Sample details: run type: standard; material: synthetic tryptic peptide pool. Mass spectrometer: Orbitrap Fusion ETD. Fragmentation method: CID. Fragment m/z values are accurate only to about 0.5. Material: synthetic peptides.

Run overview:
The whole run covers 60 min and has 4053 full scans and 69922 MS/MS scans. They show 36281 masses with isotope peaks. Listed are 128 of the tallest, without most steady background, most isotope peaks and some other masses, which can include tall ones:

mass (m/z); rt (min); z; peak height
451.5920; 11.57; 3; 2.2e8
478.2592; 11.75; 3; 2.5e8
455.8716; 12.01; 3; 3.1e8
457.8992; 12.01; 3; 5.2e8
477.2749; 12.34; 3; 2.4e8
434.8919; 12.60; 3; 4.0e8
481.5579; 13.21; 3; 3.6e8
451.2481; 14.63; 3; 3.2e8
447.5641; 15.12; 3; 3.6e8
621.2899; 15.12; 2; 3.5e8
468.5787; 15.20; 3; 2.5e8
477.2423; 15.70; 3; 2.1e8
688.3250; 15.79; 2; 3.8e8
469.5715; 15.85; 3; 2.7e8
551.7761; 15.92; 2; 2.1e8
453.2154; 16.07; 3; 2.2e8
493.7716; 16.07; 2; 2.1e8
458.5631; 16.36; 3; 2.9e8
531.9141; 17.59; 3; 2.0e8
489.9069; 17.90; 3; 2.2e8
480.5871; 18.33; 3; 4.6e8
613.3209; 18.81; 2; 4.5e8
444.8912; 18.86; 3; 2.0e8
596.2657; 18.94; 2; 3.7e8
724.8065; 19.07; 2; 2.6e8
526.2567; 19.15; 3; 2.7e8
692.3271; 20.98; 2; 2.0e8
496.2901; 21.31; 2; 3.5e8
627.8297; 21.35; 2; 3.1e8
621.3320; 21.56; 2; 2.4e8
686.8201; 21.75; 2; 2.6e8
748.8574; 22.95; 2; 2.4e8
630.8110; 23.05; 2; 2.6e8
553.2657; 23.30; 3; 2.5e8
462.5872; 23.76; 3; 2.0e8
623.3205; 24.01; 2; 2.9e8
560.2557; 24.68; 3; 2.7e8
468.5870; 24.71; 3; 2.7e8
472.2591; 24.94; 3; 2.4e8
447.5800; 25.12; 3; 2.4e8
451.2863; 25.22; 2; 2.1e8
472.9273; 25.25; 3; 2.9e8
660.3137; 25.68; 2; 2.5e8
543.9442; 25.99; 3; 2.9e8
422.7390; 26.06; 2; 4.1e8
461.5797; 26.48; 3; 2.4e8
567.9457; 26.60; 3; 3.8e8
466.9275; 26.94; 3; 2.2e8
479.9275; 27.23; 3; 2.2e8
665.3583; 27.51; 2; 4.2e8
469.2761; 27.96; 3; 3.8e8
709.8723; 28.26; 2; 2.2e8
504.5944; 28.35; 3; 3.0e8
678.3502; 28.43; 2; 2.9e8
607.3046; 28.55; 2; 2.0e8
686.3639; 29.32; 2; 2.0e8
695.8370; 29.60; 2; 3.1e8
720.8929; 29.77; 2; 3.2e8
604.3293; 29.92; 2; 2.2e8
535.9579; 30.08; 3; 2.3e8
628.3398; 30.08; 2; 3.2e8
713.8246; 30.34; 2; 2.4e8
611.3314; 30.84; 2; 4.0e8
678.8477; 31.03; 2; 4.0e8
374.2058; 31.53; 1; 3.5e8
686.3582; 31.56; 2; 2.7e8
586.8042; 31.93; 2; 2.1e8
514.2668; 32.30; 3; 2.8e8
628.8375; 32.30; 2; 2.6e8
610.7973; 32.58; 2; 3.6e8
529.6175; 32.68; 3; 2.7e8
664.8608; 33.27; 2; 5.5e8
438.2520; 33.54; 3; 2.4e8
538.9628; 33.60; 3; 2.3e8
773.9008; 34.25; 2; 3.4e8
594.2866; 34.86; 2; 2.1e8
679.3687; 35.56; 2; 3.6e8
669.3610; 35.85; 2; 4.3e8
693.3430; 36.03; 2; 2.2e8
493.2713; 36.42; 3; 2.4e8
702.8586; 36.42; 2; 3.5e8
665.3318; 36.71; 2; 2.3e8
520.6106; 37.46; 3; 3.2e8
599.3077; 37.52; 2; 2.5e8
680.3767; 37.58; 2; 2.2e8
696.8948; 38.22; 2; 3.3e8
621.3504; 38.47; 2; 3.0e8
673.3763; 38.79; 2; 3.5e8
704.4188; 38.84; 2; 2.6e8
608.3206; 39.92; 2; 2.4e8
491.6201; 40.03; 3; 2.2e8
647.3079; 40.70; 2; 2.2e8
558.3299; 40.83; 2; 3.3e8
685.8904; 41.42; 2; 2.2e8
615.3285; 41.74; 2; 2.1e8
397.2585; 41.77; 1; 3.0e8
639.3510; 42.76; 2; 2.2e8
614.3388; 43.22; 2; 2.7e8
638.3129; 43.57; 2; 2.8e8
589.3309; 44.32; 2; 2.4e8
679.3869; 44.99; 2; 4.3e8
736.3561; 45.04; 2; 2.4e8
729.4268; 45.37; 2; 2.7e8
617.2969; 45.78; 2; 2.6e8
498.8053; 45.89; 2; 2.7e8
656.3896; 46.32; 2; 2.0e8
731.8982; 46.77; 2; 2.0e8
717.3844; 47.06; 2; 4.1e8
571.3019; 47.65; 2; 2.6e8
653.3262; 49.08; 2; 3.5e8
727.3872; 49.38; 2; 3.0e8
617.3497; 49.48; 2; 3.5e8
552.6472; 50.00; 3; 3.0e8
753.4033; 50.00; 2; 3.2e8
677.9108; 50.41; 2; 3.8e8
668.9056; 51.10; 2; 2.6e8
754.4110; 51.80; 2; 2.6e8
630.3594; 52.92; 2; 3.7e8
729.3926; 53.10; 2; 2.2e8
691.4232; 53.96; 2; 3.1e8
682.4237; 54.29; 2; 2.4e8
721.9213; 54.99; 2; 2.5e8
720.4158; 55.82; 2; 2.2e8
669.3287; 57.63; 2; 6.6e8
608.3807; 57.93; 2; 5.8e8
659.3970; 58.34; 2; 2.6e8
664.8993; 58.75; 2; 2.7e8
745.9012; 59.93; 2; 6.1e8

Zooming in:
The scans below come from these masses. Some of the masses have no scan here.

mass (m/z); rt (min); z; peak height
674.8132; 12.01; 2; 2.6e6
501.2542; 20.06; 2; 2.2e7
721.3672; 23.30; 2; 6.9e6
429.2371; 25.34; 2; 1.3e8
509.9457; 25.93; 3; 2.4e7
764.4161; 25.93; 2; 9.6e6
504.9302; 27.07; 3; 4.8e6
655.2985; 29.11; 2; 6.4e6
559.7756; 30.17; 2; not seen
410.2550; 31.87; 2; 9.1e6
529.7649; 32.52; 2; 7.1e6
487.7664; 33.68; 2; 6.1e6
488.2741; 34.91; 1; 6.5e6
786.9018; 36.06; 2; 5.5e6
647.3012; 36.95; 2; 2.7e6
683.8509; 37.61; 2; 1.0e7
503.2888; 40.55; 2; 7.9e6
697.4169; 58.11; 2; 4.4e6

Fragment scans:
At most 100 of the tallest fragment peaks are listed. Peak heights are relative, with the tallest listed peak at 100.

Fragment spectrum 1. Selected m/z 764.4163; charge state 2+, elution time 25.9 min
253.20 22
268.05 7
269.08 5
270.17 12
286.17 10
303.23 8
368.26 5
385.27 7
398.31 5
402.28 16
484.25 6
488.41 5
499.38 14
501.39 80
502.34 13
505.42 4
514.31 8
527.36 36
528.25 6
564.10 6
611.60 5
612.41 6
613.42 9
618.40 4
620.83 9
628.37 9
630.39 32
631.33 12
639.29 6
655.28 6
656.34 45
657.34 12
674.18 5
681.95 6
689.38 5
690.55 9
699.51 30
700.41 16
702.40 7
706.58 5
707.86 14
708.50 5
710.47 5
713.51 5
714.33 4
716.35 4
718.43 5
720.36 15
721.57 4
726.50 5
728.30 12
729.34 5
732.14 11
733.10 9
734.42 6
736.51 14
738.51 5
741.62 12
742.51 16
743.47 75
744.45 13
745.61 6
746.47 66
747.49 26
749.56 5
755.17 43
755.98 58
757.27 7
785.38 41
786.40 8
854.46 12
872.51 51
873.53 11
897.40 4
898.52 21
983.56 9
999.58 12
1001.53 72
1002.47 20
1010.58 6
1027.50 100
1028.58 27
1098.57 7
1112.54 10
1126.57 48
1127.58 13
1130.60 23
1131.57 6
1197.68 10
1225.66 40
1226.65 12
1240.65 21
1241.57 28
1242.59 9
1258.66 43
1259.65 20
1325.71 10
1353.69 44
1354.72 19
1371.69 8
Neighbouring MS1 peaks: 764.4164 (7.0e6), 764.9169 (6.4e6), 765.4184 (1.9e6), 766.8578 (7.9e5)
Peptide candidates:
1. RQEEIEIEVVQR | 0.60
2. RQEIEEIEVVQR | 0.40
The peaks leave doubt about the order of one residue pair.
Ion assignments (top candidate): 1027.50 b8 | 501.39 y4 | 743.47 y6 | 872.51 y7 | 1126.57 b9 | 656.34 b5 | 1353.69 b11 | 755.17 prec-H2O 2+ | 785.38 b6 | 1225.66 b10 | 630.39 y5 | 1028.58 b8 13C | 898.52 b7 | 402.28 y3 | 1127.58 b9 13C | 502.34 y4 13C | 744.45 y6 13C | 854.46 y7-H2O | 631.33 y5 13C | 657.34 b5 13C | 999.58 a8 | 873.53 y7 13C | 1325.71 a11 | 286.17 y2-NH3 | 1197.68 a10 | 628.37 a5 | 303.23 y2 | 786.40 b6 13C | 1371.69 y11 | 385.27 y3-NH3 | 1098.57 a9 | 612.41 y5-H2O | 639.29 b5-NH3 | 1010.58 b8-NH3 | 726.50 y6-NH3

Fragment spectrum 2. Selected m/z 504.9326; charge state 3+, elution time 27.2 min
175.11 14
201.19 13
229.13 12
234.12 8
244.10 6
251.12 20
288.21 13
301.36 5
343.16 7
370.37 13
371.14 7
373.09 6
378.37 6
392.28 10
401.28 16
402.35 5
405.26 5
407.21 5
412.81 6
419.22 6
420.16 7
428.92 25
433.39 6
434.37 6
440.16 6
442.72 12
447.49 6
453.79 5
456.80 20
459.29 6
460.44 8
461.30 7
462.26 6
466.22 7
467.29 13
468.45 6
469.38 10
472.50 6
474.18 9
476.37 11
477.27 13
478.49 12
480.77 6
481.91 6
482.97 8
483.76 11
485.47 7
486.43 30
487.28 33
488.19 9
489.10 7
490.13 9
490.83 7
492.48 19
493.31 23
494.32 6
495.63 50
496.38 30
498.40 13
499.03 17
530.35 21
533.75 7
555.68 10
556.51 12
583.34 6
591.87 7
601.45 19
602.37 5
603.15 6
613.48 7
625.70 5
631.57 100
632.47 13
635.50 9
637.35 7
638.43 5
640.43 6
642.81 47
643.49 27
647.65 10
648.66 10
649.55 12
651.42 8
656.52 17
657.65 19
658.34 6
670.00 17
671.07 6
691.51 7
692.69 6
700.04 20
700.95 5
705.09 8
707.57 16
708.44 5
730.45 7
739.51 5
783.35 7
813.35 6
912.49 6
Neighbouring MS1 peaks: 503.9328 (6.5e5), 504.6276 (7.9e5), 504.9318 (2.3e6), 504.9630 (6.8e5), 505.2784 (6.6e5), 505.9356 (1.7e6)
Peptide candidates:
1. VVD[Dehydrated]RDSEEAEIIR | 0.30
2. VVDRD[Dehydrated]SEEAEIIR | 0.30
3. VVDRDS[Dehydrated]EEAEIIR | 0.15
4. VVDRDSE[Dehydrated]EAEIIR | 0.10
Positional isomers that this scan does not fully resolve.
Ion assignments (top candidate): 530.35 y4 | 456.80 b8 2+ | 492.48 b9 2+ | 601.45 y5 | 670.00 b12 2+ | 499.03 prec-H2O 3+ | 707.57 y12 2+ | 401.28 y3 | 175.11 y1 | 288.21 y2 | 392.28 b7 2+ | 474.18 y8 2+ | 783.35 b7 | 730.45 y6 | 912.49 b8 | 402.35 y3 13C | 602.37 y5 13C

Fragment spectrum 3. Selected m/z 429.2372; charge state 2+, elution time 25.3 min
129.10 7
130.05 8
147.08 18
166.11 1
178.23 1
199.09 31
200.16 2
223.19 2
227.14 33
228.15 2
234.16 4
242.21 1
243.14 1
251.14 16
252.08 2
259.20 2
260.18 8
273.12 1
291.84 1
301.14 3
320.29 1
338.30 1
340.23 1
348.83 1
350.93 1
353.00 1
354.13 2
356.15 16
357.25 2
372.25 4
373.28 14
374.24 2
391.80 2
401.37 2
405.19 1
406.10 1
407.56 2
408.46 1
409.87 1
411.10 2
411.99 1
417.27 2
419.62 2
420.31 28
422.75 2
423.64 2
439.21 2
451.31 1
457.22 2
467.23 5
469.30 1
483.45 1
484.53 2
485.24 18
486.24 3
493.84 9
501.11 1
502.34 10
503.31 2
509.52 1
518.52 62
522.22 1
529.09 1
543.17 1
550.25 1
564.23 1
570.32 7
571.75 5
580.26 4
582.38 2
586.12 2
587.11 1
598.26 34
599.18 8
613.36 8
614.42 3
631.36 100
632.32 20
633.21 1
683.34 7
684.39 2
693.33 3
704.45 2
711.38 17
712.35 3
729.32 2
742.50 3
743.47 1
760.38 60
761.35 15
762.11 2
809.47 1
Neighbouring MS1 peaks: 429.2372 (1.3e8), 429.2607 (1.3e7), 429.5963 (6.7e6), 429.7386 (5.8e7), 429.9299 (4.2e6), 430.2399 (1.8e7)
Peptide candidates:
1. PEEELIK | 0.99
Ion assignments: 631.36 y5 | 760.38 y6 | 598.26 b5 | 227.14 b2 | 199.09 a2 | 420.31 prec-H2O 2+ | 632.32 y5 13C | 147.08 y1 | 485.24 b4 | 711.38 b6 | 356.15 b3 | 761.35 y6 13C | 373.28 y3 | 502.34 y4 | 130.05 y1-NH3 | 613.36 y5-H2O | 260.18 y2 | 599.18 b5 13C | 683.34 a6 | 129.10 y1-H2O | 570.32 a5 | 467.23 b4-H2O | 580.26 b5-H2O | 486.24 b4 13C | 712.35 b6 13C | 693.33 b6-H2O | 374.24 y3 13C | 503.31 y4 13C | 357.25 b3 13C

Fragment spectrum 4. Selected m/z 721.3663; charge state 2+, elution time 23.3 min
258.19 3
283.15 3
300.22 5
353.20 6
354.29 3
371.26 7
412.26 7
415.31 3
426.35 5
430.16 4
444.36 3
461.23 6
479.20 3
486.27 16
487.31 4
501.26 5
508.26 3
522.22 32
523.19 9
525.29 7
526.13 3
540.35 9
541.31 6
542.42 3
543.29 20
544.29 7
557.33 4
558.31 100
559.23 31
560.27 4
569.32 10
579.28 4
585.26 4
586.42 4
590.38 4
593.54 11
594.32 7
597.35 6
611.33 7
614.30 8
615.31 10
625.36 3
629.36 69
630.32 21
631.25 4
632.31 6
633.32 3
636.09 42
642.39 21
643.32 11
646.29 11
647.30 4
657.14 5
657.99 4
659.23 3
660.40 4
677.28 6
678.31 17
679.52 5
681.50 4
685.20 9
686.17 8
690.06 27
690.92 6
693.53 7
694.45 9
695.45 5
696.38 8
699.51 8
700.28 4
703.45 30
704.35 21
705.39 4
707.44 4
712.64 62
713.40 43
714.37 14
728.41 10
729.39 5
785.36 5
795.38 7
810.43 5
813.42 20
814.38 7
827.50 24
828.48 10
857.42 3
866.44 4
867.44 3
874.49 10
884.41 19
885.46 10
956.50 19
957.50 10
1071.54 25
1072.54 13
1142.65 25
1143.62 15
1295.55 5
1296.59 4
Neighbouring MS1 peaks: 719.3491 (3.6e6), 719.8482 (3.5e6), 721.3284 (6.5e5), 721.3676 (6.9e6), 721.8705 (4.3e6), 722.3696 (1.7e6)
Peptide candidates:
1. [Acetyl]-EKADEVVAPGQEK | 0.85
2. anything else | 0.15
Ion assignments: 558.31 y5 | 629.36 y6 | 712.64 prec-H2O 2+ | 636.09 y12 2+ | 559.23 y5 13C | 1071.54 y10 | 1142.65 y11 | 827.50 y8 | 630.32 y6 13C | 813.42 b7 | 956.50 y9 | 884.41 b8 | 486.27 b4 | 1143.62 y11 13C | 714.37 b6 | 1072.54 y10 13C | 957.50 y9 13C | 828.48 y8 13C | 615.31 b5 | 885.46 b8 13C | 728.41 y7 | 540.35 y5-H2O | 696.38 b6-H2O | 795.38 b7-H2O | 814.38 b7 13C | 371.26 b3 | 611.33 y6-H2O | 461.23 y4 | 353.20 b3-H2O | 597.35 b5-H2O | 1295.55 b12 | 729.39 y7 13C | 300.22 b2 | 810.43 y8-NH3 | 1296.59 b12 13C | 866.44 b8-H2O | 487.31 b4 13C | 258.19 y2-H2O | 283.15 b2-NH3

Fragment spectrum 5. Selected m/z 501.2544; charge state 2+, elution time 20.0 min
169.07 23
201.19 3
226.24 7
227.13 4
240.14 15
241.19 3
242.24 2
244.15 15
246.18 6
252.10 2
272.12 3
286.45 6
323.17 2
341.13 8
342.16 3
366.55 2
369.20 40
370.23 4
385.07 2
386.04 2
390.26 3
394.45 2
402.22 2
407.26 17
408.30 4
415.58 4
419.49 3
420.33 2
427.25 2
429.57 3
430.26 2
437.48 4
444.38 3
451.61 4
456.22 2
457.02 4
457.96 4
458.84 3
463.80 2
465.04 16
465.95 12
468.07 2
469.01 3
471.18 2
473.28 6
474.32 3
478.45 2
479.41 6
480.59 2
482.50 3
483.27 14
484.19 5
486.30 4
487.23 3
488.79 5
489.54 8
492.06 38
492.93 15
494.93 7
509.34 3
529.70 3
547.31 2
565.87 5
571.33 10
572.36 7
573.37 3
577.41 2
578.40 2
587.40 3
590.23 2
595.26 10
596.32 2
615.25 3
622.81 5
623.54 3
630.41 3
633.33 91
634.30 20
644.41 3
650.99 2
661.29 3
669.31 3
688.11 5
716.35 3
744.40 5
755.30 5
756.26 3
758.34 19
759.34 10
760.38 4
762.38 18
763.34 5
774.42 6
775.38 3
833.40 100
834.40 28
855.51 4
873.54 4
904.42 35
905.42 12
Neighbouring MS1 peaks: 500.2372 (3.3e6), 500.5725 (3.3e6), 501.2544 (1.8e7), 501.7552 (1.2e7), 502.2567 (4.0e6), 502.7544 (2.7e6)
Peptide candidates:
1. PAAEPEYPK | 0.99
Ion assignments: 833.40 y7 | 633.33 y5 | 369.20 b4 | 492.06 prec-H2O 2+ | 904.42 y8 | 834.40 y7 13C | 169.07 b2 | 634.30 y5 13C | 758.34 b7 | 762.38 y6 | 407.26 y3 | 244.15 y2 | 240.14 b3 | 905.42 y8 13C | 595.26 b6 | 759.34 b7 13C | 744.40 y6-H2O | 763.34 y6 13C | 370.23 b4 13C | 408.30 y3 13C | 596.32 b6 13C

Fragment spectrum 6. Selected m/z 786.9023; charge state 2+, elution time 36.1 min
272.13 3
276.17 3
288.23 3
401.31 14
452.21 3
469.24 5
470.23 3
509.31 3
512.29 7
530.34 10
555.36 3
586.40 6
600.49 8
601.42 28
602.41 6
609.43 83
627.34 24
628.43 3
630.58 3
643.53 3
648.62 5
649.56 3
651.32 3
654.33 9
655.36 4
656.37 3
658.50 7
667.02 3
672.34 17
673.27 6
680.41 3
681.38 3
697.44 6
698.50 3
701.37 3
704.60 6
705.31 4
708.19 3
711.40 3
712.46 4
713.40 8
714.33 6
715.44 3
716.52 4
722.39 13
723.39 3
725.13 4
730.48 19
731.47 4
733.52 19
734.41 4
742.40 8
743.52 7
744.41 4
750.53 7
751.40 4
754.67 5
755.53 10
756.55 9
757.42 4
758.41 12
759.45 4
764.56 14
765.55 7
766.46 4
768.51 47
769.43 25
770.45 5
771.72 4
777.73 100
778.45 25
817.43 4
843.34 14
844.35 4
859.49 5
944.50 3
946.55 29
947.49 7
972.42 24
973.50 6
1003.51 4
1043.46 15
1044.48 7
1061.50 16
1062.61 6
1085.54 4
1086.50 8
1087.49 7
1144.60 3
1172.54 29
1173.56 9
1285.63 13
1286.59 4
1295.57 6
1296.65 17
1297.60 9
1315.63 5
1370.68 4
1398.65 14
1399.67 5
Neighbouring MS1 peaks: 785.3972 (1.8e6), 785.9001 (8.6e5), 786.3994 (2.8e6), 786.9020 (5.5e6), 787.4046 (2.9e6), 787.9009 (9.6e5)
Peptide candidates:
1. [Acetyl]-VVDRDSEEAEIIR | 0.85
2. anything else | 0.15
Ion assignments: 777.73 prec-H2O 2+ | 609.43 y10 2+ | 1172.54 b10 | 946.55 y8 | 601.42 y5 | 972.42 b8 | 627.34 b5 | 730.48 y6 | 1061.50 y9 | 1043.46 b9 | 843.34 b7 | 1398.65 b12 | 401.31 y3 | 1285.63 b11 | 530.34 y4 | 1173.56 b10 13C | 600.49 y10-H2O 2+ | 713.40 y6-NH3 | 512.29 b4 | 947.49 y8 13C | 602.41 y5 13C | 1062.61 y9 13C | 973.50 b8 13C | 1399.67 b12 13C | 1315.63 y11-NH3 | 859.49 y7 | 712.46 y6-H2O | 844.35 b7 13C | 1286.59 b11 13C | 1370.68 a12 | 731.47 y6 13C | 628.43 b5 13C | 288.23 y2 | 944.50 a8

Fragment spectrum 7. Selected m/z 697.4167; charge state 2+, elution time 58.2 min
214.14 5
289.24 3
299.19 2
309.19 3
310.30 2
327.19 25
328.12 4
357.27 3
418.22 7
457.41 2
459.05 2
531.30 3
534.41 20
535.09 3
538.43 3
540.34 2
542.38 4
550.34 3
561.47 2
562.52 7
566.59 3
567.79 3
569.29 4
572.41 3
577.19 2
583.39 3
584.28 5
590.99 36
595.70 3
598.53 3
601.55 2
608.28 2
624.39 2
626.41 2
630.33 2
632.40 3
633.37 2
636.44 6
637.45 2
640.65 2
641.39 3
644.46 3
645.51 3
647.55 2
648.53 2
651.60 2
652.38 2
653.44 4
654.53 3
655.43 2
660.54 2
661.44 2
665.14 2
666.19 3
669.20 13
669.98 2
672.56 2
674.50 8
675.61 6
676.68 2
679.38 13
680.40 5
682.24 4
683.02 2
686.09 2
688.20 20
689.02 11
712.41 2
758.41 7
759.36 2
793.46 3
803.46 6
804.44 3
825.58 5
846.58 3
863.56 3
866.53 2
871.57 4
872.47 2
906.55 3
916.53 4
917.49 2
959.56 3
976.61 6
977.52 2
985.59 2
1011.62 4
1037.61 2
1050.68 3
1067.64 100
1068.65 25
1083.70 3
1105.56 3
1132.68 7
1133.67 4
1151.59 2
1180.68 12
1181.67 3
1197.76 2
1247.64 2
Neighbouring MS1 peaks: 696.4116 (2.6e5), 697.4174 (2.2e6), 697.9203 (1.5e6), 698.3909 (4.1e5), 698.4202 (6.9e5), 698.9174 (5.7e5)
Peptide candidates:
1. VLPVLNNLLENR | 0.99
Ion assignments: 1067.64 y9-NH3 | 590.99 y10 2+ | 1068.65 y9-NH3 13C | 688.20 prec-H2O 2+ | 418.22 y3 | 758.41 y6 | 636.44 b6 | 976.61 b9 | 531.30 y4 | 1105.56 b10 | 863.56 b8 | 959.56 b9-NH3 | 644.46 y5 | 289.24 y2 | 846.58 b8-NH3 | 977.52 b9 13C | 626.41 y5-H2O | 985.59 y8 | 637.45 b6 13C | 759.36 y6 13C

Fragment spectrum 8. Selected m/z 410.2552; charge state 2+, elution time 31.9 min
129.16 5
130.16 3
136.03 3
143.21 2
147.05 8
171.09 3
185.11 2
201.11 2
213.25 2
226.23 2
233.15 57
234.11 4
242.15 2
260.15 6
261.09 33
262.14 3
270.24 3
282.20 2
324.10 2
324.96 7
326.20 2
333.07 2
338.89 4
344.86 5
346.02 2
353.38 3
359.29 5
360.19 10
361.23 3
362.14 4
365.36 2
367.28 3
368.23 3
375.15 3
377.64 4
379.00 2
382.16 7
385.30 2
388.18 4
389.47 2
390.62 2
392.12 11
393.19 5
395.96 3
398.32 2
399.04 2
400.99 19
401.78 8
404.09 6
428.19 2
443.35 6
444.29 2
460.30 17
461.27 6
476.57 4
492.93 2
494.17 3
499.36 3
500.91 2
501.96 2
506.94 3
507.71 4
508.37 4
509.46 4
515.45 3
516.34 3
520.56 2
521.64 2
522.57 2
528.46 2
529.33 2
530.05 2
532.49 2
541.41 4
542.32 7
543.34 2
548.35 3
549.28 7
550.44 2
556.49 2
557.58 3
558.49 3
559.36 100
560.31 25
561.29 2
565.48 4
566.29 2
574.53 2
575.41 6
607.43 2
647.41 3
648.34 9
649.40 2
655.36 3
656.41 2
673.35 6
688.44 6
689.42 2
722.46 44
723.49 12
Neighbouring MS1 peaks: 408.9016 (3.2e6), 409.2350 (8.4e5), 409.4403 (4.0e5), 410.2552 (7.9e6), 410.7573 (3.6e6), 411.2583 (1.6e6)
Peptide candidates:
1. PYVTVLK | 0.99
Ion assignments: 559.36 y5 | 233.15 a2 | 722.46 y6 | 261.09 b2 | 560.31 b5 | 400.99 prec-H2O 2+ | 460.30 y4 | 723.49 y6 13C | 360.19 b3 | 147.05 y1 | 260.15 y2 | 673.35 b6 | 359.29 y3 | 655.36 b6-H2O | 136.03 imm. Y | 361.23 b3 13C | 561.29 b5 13C

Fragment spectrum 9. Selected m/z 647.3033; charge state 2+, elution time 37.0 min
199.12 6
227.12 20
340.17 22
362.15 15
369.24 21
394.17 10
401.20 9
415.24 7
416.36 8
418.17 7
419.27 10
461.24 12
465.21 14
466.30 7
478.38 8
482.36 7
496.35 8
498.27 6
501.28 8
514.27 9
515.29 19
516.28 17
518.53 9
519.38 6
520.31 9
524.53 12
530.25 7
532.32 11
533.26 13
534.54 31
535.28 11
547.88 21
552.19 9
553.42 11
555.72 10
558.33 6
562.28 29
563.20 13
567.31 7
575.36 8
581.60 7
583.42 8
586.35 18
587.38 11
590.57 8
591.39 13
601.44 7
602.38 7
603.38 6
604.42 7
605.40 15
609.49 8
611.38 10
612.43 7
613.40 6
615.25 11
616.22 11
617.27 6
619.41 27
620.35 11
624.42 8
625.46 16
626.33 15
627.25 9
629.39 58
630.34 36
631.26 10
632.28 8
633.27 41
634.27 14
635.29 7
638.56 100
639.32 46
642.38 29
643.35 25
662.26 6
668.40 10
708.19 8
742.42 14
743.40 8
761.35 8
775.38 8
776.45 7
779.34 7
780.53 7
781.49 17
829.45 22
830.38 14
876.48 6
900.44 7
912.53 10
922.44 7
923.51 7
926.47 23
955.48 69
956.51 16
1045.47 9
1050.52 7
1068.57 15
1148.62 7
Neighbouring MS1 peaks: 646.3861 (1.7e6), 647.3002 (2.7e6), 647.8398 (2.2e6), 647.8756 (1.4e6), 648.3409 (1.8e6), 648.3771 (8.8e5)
Peptide candidates:
1. DMFASVGAD[Dehydrated]GSVR | 0.80
2. anything else | 0.20
Ion assignments: 638.56 prec-H2O 2+ | 633.27 b6-H2O | 829.45 y9 | 515.29 y5 | 586.35 y6 | 634.27 b6-H2O 13C | 465.21 b4 | 742.42 y8 | 830.38 y9 13C | 524.53 y11 2+ | 394.17 b3 | 401.20 y4-NH3 | 552.19 b5 | 743.40 y8 13C | 708.19 b7 | 761.35 b8-H2O | 900.44 y10 | 415.24 y9 2+ | 418.17 y4 | 779.34 b8 | 876.48 b9 | 498.27 y5-NH3

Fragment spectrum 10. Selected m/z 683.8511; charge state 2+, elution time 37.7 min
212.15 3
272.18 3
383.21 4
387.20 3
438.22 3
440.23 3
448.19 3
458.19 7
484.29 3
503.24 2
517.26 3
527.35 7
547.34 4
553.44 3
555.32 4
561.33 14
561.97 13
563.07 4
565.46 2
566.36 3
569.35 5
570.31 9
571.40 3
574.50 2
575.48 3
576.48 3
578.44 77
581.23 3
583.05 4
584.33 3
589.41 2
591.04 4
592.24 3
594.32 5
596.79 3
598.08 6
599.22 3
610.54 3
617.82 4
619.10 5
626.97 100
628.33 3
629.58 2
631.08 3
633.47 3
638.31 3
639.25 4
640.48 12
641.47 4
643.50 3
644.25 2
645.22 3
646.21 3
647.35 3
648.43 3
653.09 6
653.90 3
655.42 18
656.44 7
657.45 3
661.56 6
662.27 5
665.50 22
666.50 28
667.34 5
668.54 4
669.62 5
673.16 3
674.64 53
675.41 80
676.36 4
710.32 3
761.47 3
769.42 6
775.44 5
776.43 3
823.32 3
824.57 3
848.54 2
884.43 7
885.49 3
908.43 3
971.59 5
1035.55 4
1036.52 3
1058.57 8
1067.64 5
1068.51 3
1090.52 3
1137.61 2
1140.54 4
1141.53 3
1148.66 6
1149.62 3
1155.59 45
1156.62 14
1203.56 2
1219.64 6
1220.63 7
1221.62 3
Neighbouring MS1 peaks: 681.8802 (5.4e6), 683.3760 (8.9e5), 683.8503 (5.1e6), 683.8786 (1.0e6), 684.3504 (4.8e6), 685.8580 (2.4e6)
Peptide candidates:
1. NPPSSDELD[Dehydrated]GIIK | 0.85
2. anything else | 0.15
Ion assignments: 626.97 y12 2+ | 578.44 y11 2+ | 674.64 prec-H2O 2+ | 1155.59 y11 | 1156.62 y11 13C | 640.48 y6 | 570.31 a6 | 1058.57 y10 | 884.43 y8 | 527.35 y5 | 1220.63 b12 | 769.42 y7 | 971.59 y9 | 641.47 y6 13C | 1090.52 b11-NH3 | 885.49 y8 13C | 581.23 b6-NH3 | 1221.62 b12 13C | 823.32 b8-NH3 | 710.32 b7-NH3 | 212.15 b2 | 1137.61 y11-H2O | 1203.56 b12-NH3

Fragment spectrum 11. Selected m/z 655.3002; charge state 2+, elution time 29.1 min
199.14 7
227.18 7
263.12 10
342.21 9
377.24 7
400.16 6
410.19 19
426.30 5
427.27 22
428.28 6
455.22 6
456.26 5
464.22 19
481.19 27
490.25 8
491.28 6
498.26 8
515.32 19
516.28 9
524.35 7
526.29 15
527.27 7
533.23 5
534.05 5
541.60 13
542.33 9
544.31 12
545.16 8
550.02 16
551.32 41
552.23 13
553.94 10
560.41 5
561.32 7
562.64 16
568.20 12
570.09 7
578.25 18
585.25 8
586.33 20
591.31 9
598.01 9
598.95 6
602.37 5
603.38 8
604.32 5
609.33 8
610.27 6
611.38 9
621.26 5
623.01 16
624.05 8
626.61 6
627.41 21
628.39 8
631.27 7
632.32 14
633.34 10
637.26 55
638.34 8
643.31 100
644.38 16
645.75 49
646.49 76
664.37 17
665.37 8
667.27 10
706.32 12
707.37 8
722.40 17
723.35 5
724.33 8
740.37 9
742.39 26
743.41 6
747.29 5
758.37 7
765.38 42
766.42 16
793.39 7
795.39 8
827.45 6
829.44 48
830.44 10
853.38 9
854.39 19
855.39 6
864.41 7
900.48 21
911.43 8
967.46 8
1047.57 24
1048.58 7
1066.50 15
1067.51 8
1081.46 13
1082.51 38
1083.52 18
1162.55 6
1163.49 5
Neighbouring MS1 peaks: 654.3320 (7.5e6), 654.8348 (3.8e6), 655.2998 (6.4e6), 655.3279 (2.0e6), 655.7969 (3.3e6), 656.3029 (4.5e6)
Peptide candidates:
1. DM[Oxidation]FASVGADGS[Dehydrated]VR | 0.70
2. DM[Oxidation]FASVGAD[Dehydrated]GSVR | 0.20
3. anything else | 0.10
Positional isomers that this scan does not fully resolve.
Ion assignments (top candidate): 643.31 y7 | 646.49 prec-H2O 2+ | 829.44 y9 | 481.19 b4 | 742.39 y8 | 1047.57 y11 | 900.48 y10 | 586.33 y6 | 515.32 y5 | 410.19 b3 | 644.38 y7 13C | 568.20 b5 | 706.32 b7-H2O | 667.27 b6 | 263.12 b2 | 830.44 y9 13C | 598.01 y12 2+ | 967.46 b10 | 724.33 b7 | 795.39 b8 | 498.26 y5-NH3 | 1048.58 y11 13C | 524.35 y11 2+ | 743.41 y8 13C | 400.16 y4

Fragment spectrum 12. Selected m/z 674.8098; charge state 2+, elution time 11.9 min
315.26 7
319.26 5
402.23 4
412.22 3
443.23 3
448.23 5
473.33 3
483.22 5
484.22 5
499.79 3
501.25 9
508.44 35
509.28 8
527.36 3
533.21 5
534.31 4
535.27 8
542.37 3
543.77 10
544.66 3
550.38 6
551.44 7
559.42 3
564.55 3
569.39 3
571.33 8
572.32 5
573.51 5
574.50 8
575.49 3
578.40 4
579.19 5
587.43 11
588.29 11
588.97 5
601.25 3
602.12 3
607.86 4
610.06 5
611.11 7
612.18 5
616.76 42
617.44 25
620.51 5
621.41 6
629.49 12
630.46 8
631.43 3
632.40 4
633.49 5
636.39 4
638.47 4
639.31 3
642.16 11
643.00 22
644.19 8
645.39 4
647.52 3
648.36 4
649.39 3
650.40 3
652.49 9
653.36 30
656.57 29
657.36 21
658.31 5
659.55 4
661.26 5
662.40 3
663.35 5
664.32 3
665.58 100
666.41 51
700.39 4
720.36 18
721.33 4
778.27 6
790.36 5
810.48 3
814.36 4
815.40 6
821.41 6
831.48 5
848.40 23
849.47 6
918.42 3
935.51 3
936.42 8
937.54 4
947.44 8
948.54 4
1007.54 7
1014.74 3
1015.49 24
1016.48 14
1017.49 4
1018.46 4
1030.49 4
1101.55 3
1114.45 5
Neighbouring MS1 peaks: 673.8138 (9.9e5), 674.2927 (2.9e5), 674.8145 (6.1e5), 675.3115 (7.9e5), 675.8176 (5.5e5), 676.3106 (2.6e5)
Peptide candidates:
1. M[Oxidation]DANSKDKPPET | 0.99
Ion assignments: 665.58 prec-H2O 2+ | 508.44 y9 2+ | 1015.49 y9 | 1016.48 y9 13C | 543.77 y10 2+ | 571.33 y5 | 535.27 b5 | 778.27 b7 | 663.35 b6 | 448.23 b4 | 814.36 y7 | 443.23 y4 | 664.32 b6 13C

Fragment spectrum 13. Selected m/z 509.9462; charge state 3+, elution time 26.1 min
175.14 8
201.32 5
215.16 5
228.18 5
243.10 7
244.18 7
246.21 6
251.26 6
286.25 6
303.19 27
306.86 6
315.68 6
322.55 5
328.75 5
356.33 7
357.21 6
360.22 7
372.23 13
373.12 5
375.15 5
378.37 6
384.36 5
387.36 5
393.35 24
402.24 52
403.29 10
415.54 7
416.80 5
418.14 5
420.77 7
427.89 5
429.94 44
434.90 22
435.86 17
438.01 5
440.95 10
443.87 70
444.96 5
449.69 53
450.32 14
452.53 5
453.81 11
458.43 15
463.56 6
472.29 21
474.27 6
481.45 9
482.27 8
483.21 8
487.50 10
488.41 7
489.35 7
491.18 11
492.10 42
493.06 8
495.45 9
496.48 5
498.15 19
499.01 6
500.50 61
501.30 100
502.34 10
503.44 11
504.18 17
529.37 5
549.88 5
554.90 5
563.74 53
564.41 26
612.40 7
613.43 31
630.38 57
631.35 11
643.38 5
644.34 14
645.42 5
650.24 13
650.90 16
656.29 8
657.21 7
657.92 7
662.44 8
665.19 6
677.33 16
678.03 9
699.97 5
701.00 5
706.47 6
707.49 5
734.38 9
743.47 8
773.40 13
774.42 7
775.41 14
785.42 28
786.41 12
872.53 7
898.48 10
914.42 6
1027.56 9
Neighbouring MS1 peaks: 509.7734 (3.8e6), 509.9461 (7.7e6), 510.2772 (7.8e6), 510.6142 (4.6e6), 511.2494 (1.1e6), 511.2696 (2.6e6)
Peptide candidates:
1. RQEEIEIEVVQR | 0.99
Ion assignments: 501.30 y4 | 630.38 y5 | 449.69 b7 2+ | 563.74 b9 2+ | 402.24 y3 | 613.43 b10 2+ | 785.42 b6 | 303.19 y2 | 393.35 b6 2+ | 504.18 prec-H2O 3+ | 677.33 b11 2+ or y11-H2O 2+ | 372.23 y6 2+ | 786.41 b6 13C | 631.35 y5 13C | 403.29 y3 13C | 898.48 b7 | 440.95 b7-H2O 2+ | 502.34 y4 13C | 1027.56 b8 | 175.14 y1 | 656.29 b5 | 743.47 y6 | 612.40 y5-H2O | 872.53 y7

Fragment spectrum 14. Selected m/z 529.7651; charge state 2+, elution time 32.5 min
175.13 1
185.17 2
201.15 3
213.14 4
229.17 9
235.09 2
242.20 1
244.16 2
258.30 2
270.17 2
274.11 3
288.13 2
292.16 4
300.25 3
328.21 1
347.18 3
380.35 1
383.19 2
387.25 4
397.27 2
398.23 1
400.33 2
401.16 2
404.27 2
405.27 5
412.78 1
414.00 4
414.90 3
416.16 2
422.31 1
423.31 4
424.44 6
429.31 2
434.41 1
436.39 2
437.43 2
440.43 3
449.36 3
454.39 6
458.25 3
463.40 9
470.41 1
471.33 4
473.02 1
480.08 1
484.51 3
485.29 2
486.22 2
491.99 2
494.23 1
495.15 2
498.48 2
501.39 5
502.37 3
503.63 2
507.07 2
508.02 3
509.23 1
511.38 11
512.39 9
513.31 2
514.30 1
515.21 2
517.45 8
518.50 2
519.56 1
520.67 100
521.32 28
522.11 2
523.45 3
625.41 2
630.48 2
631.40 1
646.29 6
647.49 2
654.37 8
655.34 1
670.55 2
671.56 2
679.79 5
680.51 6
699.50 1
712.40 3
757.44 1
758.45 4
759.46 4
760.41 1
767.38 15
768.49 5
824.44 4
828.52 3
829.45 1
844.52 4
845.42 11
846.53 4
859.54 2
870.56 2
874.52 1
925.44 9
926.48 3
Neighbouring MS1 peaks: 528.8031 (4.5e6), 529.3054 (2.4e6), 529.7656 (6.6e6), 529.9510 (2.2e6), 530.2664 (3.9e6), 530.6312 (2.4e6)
Peptide candidates:
1. KAFSGYLGTD | 0.99
Ion assignments: 520.67 prec-H2O 2+ | 767.38 b7 | 463.40 b9 2+ or a5 | 925.44 b9 | 654.37 b6 | 405.27 y4 | 768.49 b7 13C | 292.16 y3 | 824.44 b8 | 387.25 y4-H2O | 712.40 y7 | 347.18 b3 | 926.48 b9 13C | 274.11 y3-H2O | 235.09 y2 | 655.34 b6 13C

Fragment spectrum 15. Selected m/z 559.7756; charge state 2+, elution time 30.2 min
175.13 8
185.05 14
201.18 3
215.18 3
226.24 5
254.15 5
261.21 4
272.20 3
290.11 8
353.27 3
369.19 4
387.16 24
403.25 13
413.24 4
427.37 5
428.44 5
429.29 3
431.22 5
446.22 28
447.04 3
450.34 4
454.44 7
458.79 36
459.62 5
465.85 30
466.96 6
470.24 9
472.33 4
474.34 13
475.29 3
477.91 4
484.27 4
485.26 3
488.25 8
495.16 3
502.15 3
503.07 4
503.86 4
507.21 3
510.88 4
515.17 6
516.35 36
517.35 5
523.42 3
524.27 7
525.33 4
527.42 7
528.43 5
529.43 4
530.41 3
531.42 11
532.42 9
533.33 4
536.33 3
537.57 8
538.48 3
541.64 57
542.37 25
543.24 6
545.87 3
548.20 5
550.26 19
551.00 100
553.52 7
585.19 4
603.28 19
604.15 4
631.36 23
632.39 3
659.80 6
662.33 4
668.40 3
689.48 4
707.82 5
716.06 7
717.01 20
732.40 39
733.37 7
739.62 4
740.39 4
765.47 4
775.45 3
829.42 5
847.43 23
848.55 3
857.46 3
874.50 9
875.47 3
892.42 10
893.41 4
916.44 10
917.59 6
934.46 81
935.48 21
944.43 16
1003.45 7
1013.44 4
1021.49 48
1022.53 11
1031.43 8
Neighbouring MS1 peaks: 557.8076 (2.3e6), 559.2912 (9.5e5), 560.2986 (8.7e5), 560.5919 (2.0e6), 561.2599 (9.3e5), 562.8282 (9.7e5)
Peptide candidates:
1. PSSDTDLLDR | 0.99
Ion assignments: 551.00 prec-H2O 2+ | 934.46 y8 | 1021.49 y9 | 732.40 y6 | 458.79 y8-H2O 2+ | 516.35 y4 | 387.16 b4 | 631.36 y5 | 847.43 y7 | 935.48 y8 13C | 603.28 b6 | 944.43 b9 | 185.05 b2 | 403.25 y3 | 1022.53 y9 13C | 916.44 y8-H2O or a9 | 470.24 b5-H2O | 488.25 b5 | 290.11 y2 | 175.13 y1 | 1003.45 y9-H2O | 733.37 y6 13C | 517.35 y4 13C | 254.15 b3-H2O | 604.15 b6 13C | 369.19 b4-H2O | 585.19 b6-H2O | 632.39 y5 13C | 848.55 y7 13C

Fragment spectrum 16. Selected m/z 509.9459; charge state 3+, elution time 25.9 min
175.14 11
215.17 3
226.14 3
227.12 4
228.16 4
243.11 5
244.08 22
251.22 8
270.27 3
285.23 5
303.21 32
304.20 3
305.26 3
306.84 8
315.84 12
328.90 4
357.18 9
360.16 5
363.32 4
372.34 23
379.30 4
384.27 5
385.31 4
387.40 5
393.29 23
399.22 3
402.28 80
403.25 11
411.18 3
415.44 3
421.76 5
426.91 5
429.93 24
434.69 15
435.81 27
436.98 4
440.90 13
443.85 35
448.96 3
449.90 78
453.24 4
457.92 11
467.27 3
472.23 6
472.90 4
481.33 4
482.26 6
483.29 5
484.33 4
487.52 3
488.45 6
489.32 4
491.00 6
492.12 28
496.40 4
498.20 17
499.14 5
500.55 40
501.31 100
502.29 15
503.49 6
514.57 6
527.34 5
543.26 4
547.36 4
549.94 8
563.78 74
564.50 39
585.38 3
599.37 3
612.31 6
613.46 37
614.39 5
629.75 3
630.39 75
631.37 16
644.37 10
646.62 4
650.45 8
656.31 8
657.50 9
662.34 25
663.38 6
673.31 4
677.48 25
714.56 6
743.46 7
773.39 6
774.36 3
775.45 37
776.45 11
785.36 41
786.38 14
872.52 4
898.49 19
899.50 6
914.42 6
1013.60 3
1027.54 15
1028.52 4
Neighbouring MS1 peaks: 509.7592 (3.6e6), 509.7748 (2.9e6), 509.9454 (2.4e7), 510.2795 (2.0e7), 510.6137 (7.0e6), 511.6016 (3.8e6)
The same precursor as scan 13 and at about the same time. Shared peaks include scan 13's y1, y2, y3, y4, y5, y6, y6 2+ and y7.
Peptide candidates:
1. RQEEIEIEVVQR | 0.99
Ion assignments: 501.31 y4 | 402.28 y3 | 449.90 b7 2+ | 630.39 y5 | 563.78 b9 2+ | 785.36 b6 | 613.46 b10 2+ | 303.21 y2 | 677.48 b11 2+ or y11-H2O 2+ | 393.29 b6 2+ | 372.34 y6 2+ | 898.49 b7 | 631.37 y5 13C | 502.29 y4 13C | 1027.54 b8 | 786.38 b6 13C | 440.90 b7-H2O 2+ | 315.84 y5 2+ | 403.25 y3 13C | 175.14 y1 | 656.31 b5 | 251.22 y4 2+ | 743.46 y6 | 899.50 b7 13C | 1028.52 b8 13C | 872.52 y7 | 543.26 b4

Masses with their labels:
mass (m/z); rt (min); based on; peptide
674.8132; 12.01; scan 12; M[Oxidation]DANSKDKPPET
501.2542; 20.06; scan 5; PAAEPEYPK
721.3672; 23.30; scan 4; [Acetyl]-EKADEVVAPGQEK
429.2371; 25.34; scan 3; PEEELIK
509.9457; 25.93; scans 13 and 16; RQEEIEIEVVQR
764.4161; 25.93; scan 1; RQEEIEIEVVQR (uncertain)
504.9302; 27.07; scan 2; VVD[Dehydrated]RDSEEAEIIR (site uncertain)
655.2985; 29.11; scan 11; DM[Oxidation]FASVGADGS[Dehydrated]VR (site uncertain)
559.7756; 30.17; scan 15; PSSDTDLLDR
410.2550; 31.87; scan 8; PYVTVLK
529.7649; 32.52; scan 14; KAFSGYLGTD
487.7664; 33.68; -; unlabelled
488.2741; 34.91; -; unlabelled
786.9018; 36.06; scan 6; [Acetyl]-VVDRDSEEAEIIR
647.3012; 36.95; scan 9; DMFASVGAD[Dehydrated]GSVR (uncertain)
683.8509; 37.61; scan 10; NPPSSDELD[Dehydrated]GIIK
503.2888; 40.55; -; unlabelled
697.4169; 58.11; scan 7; VLPVLNNLLENR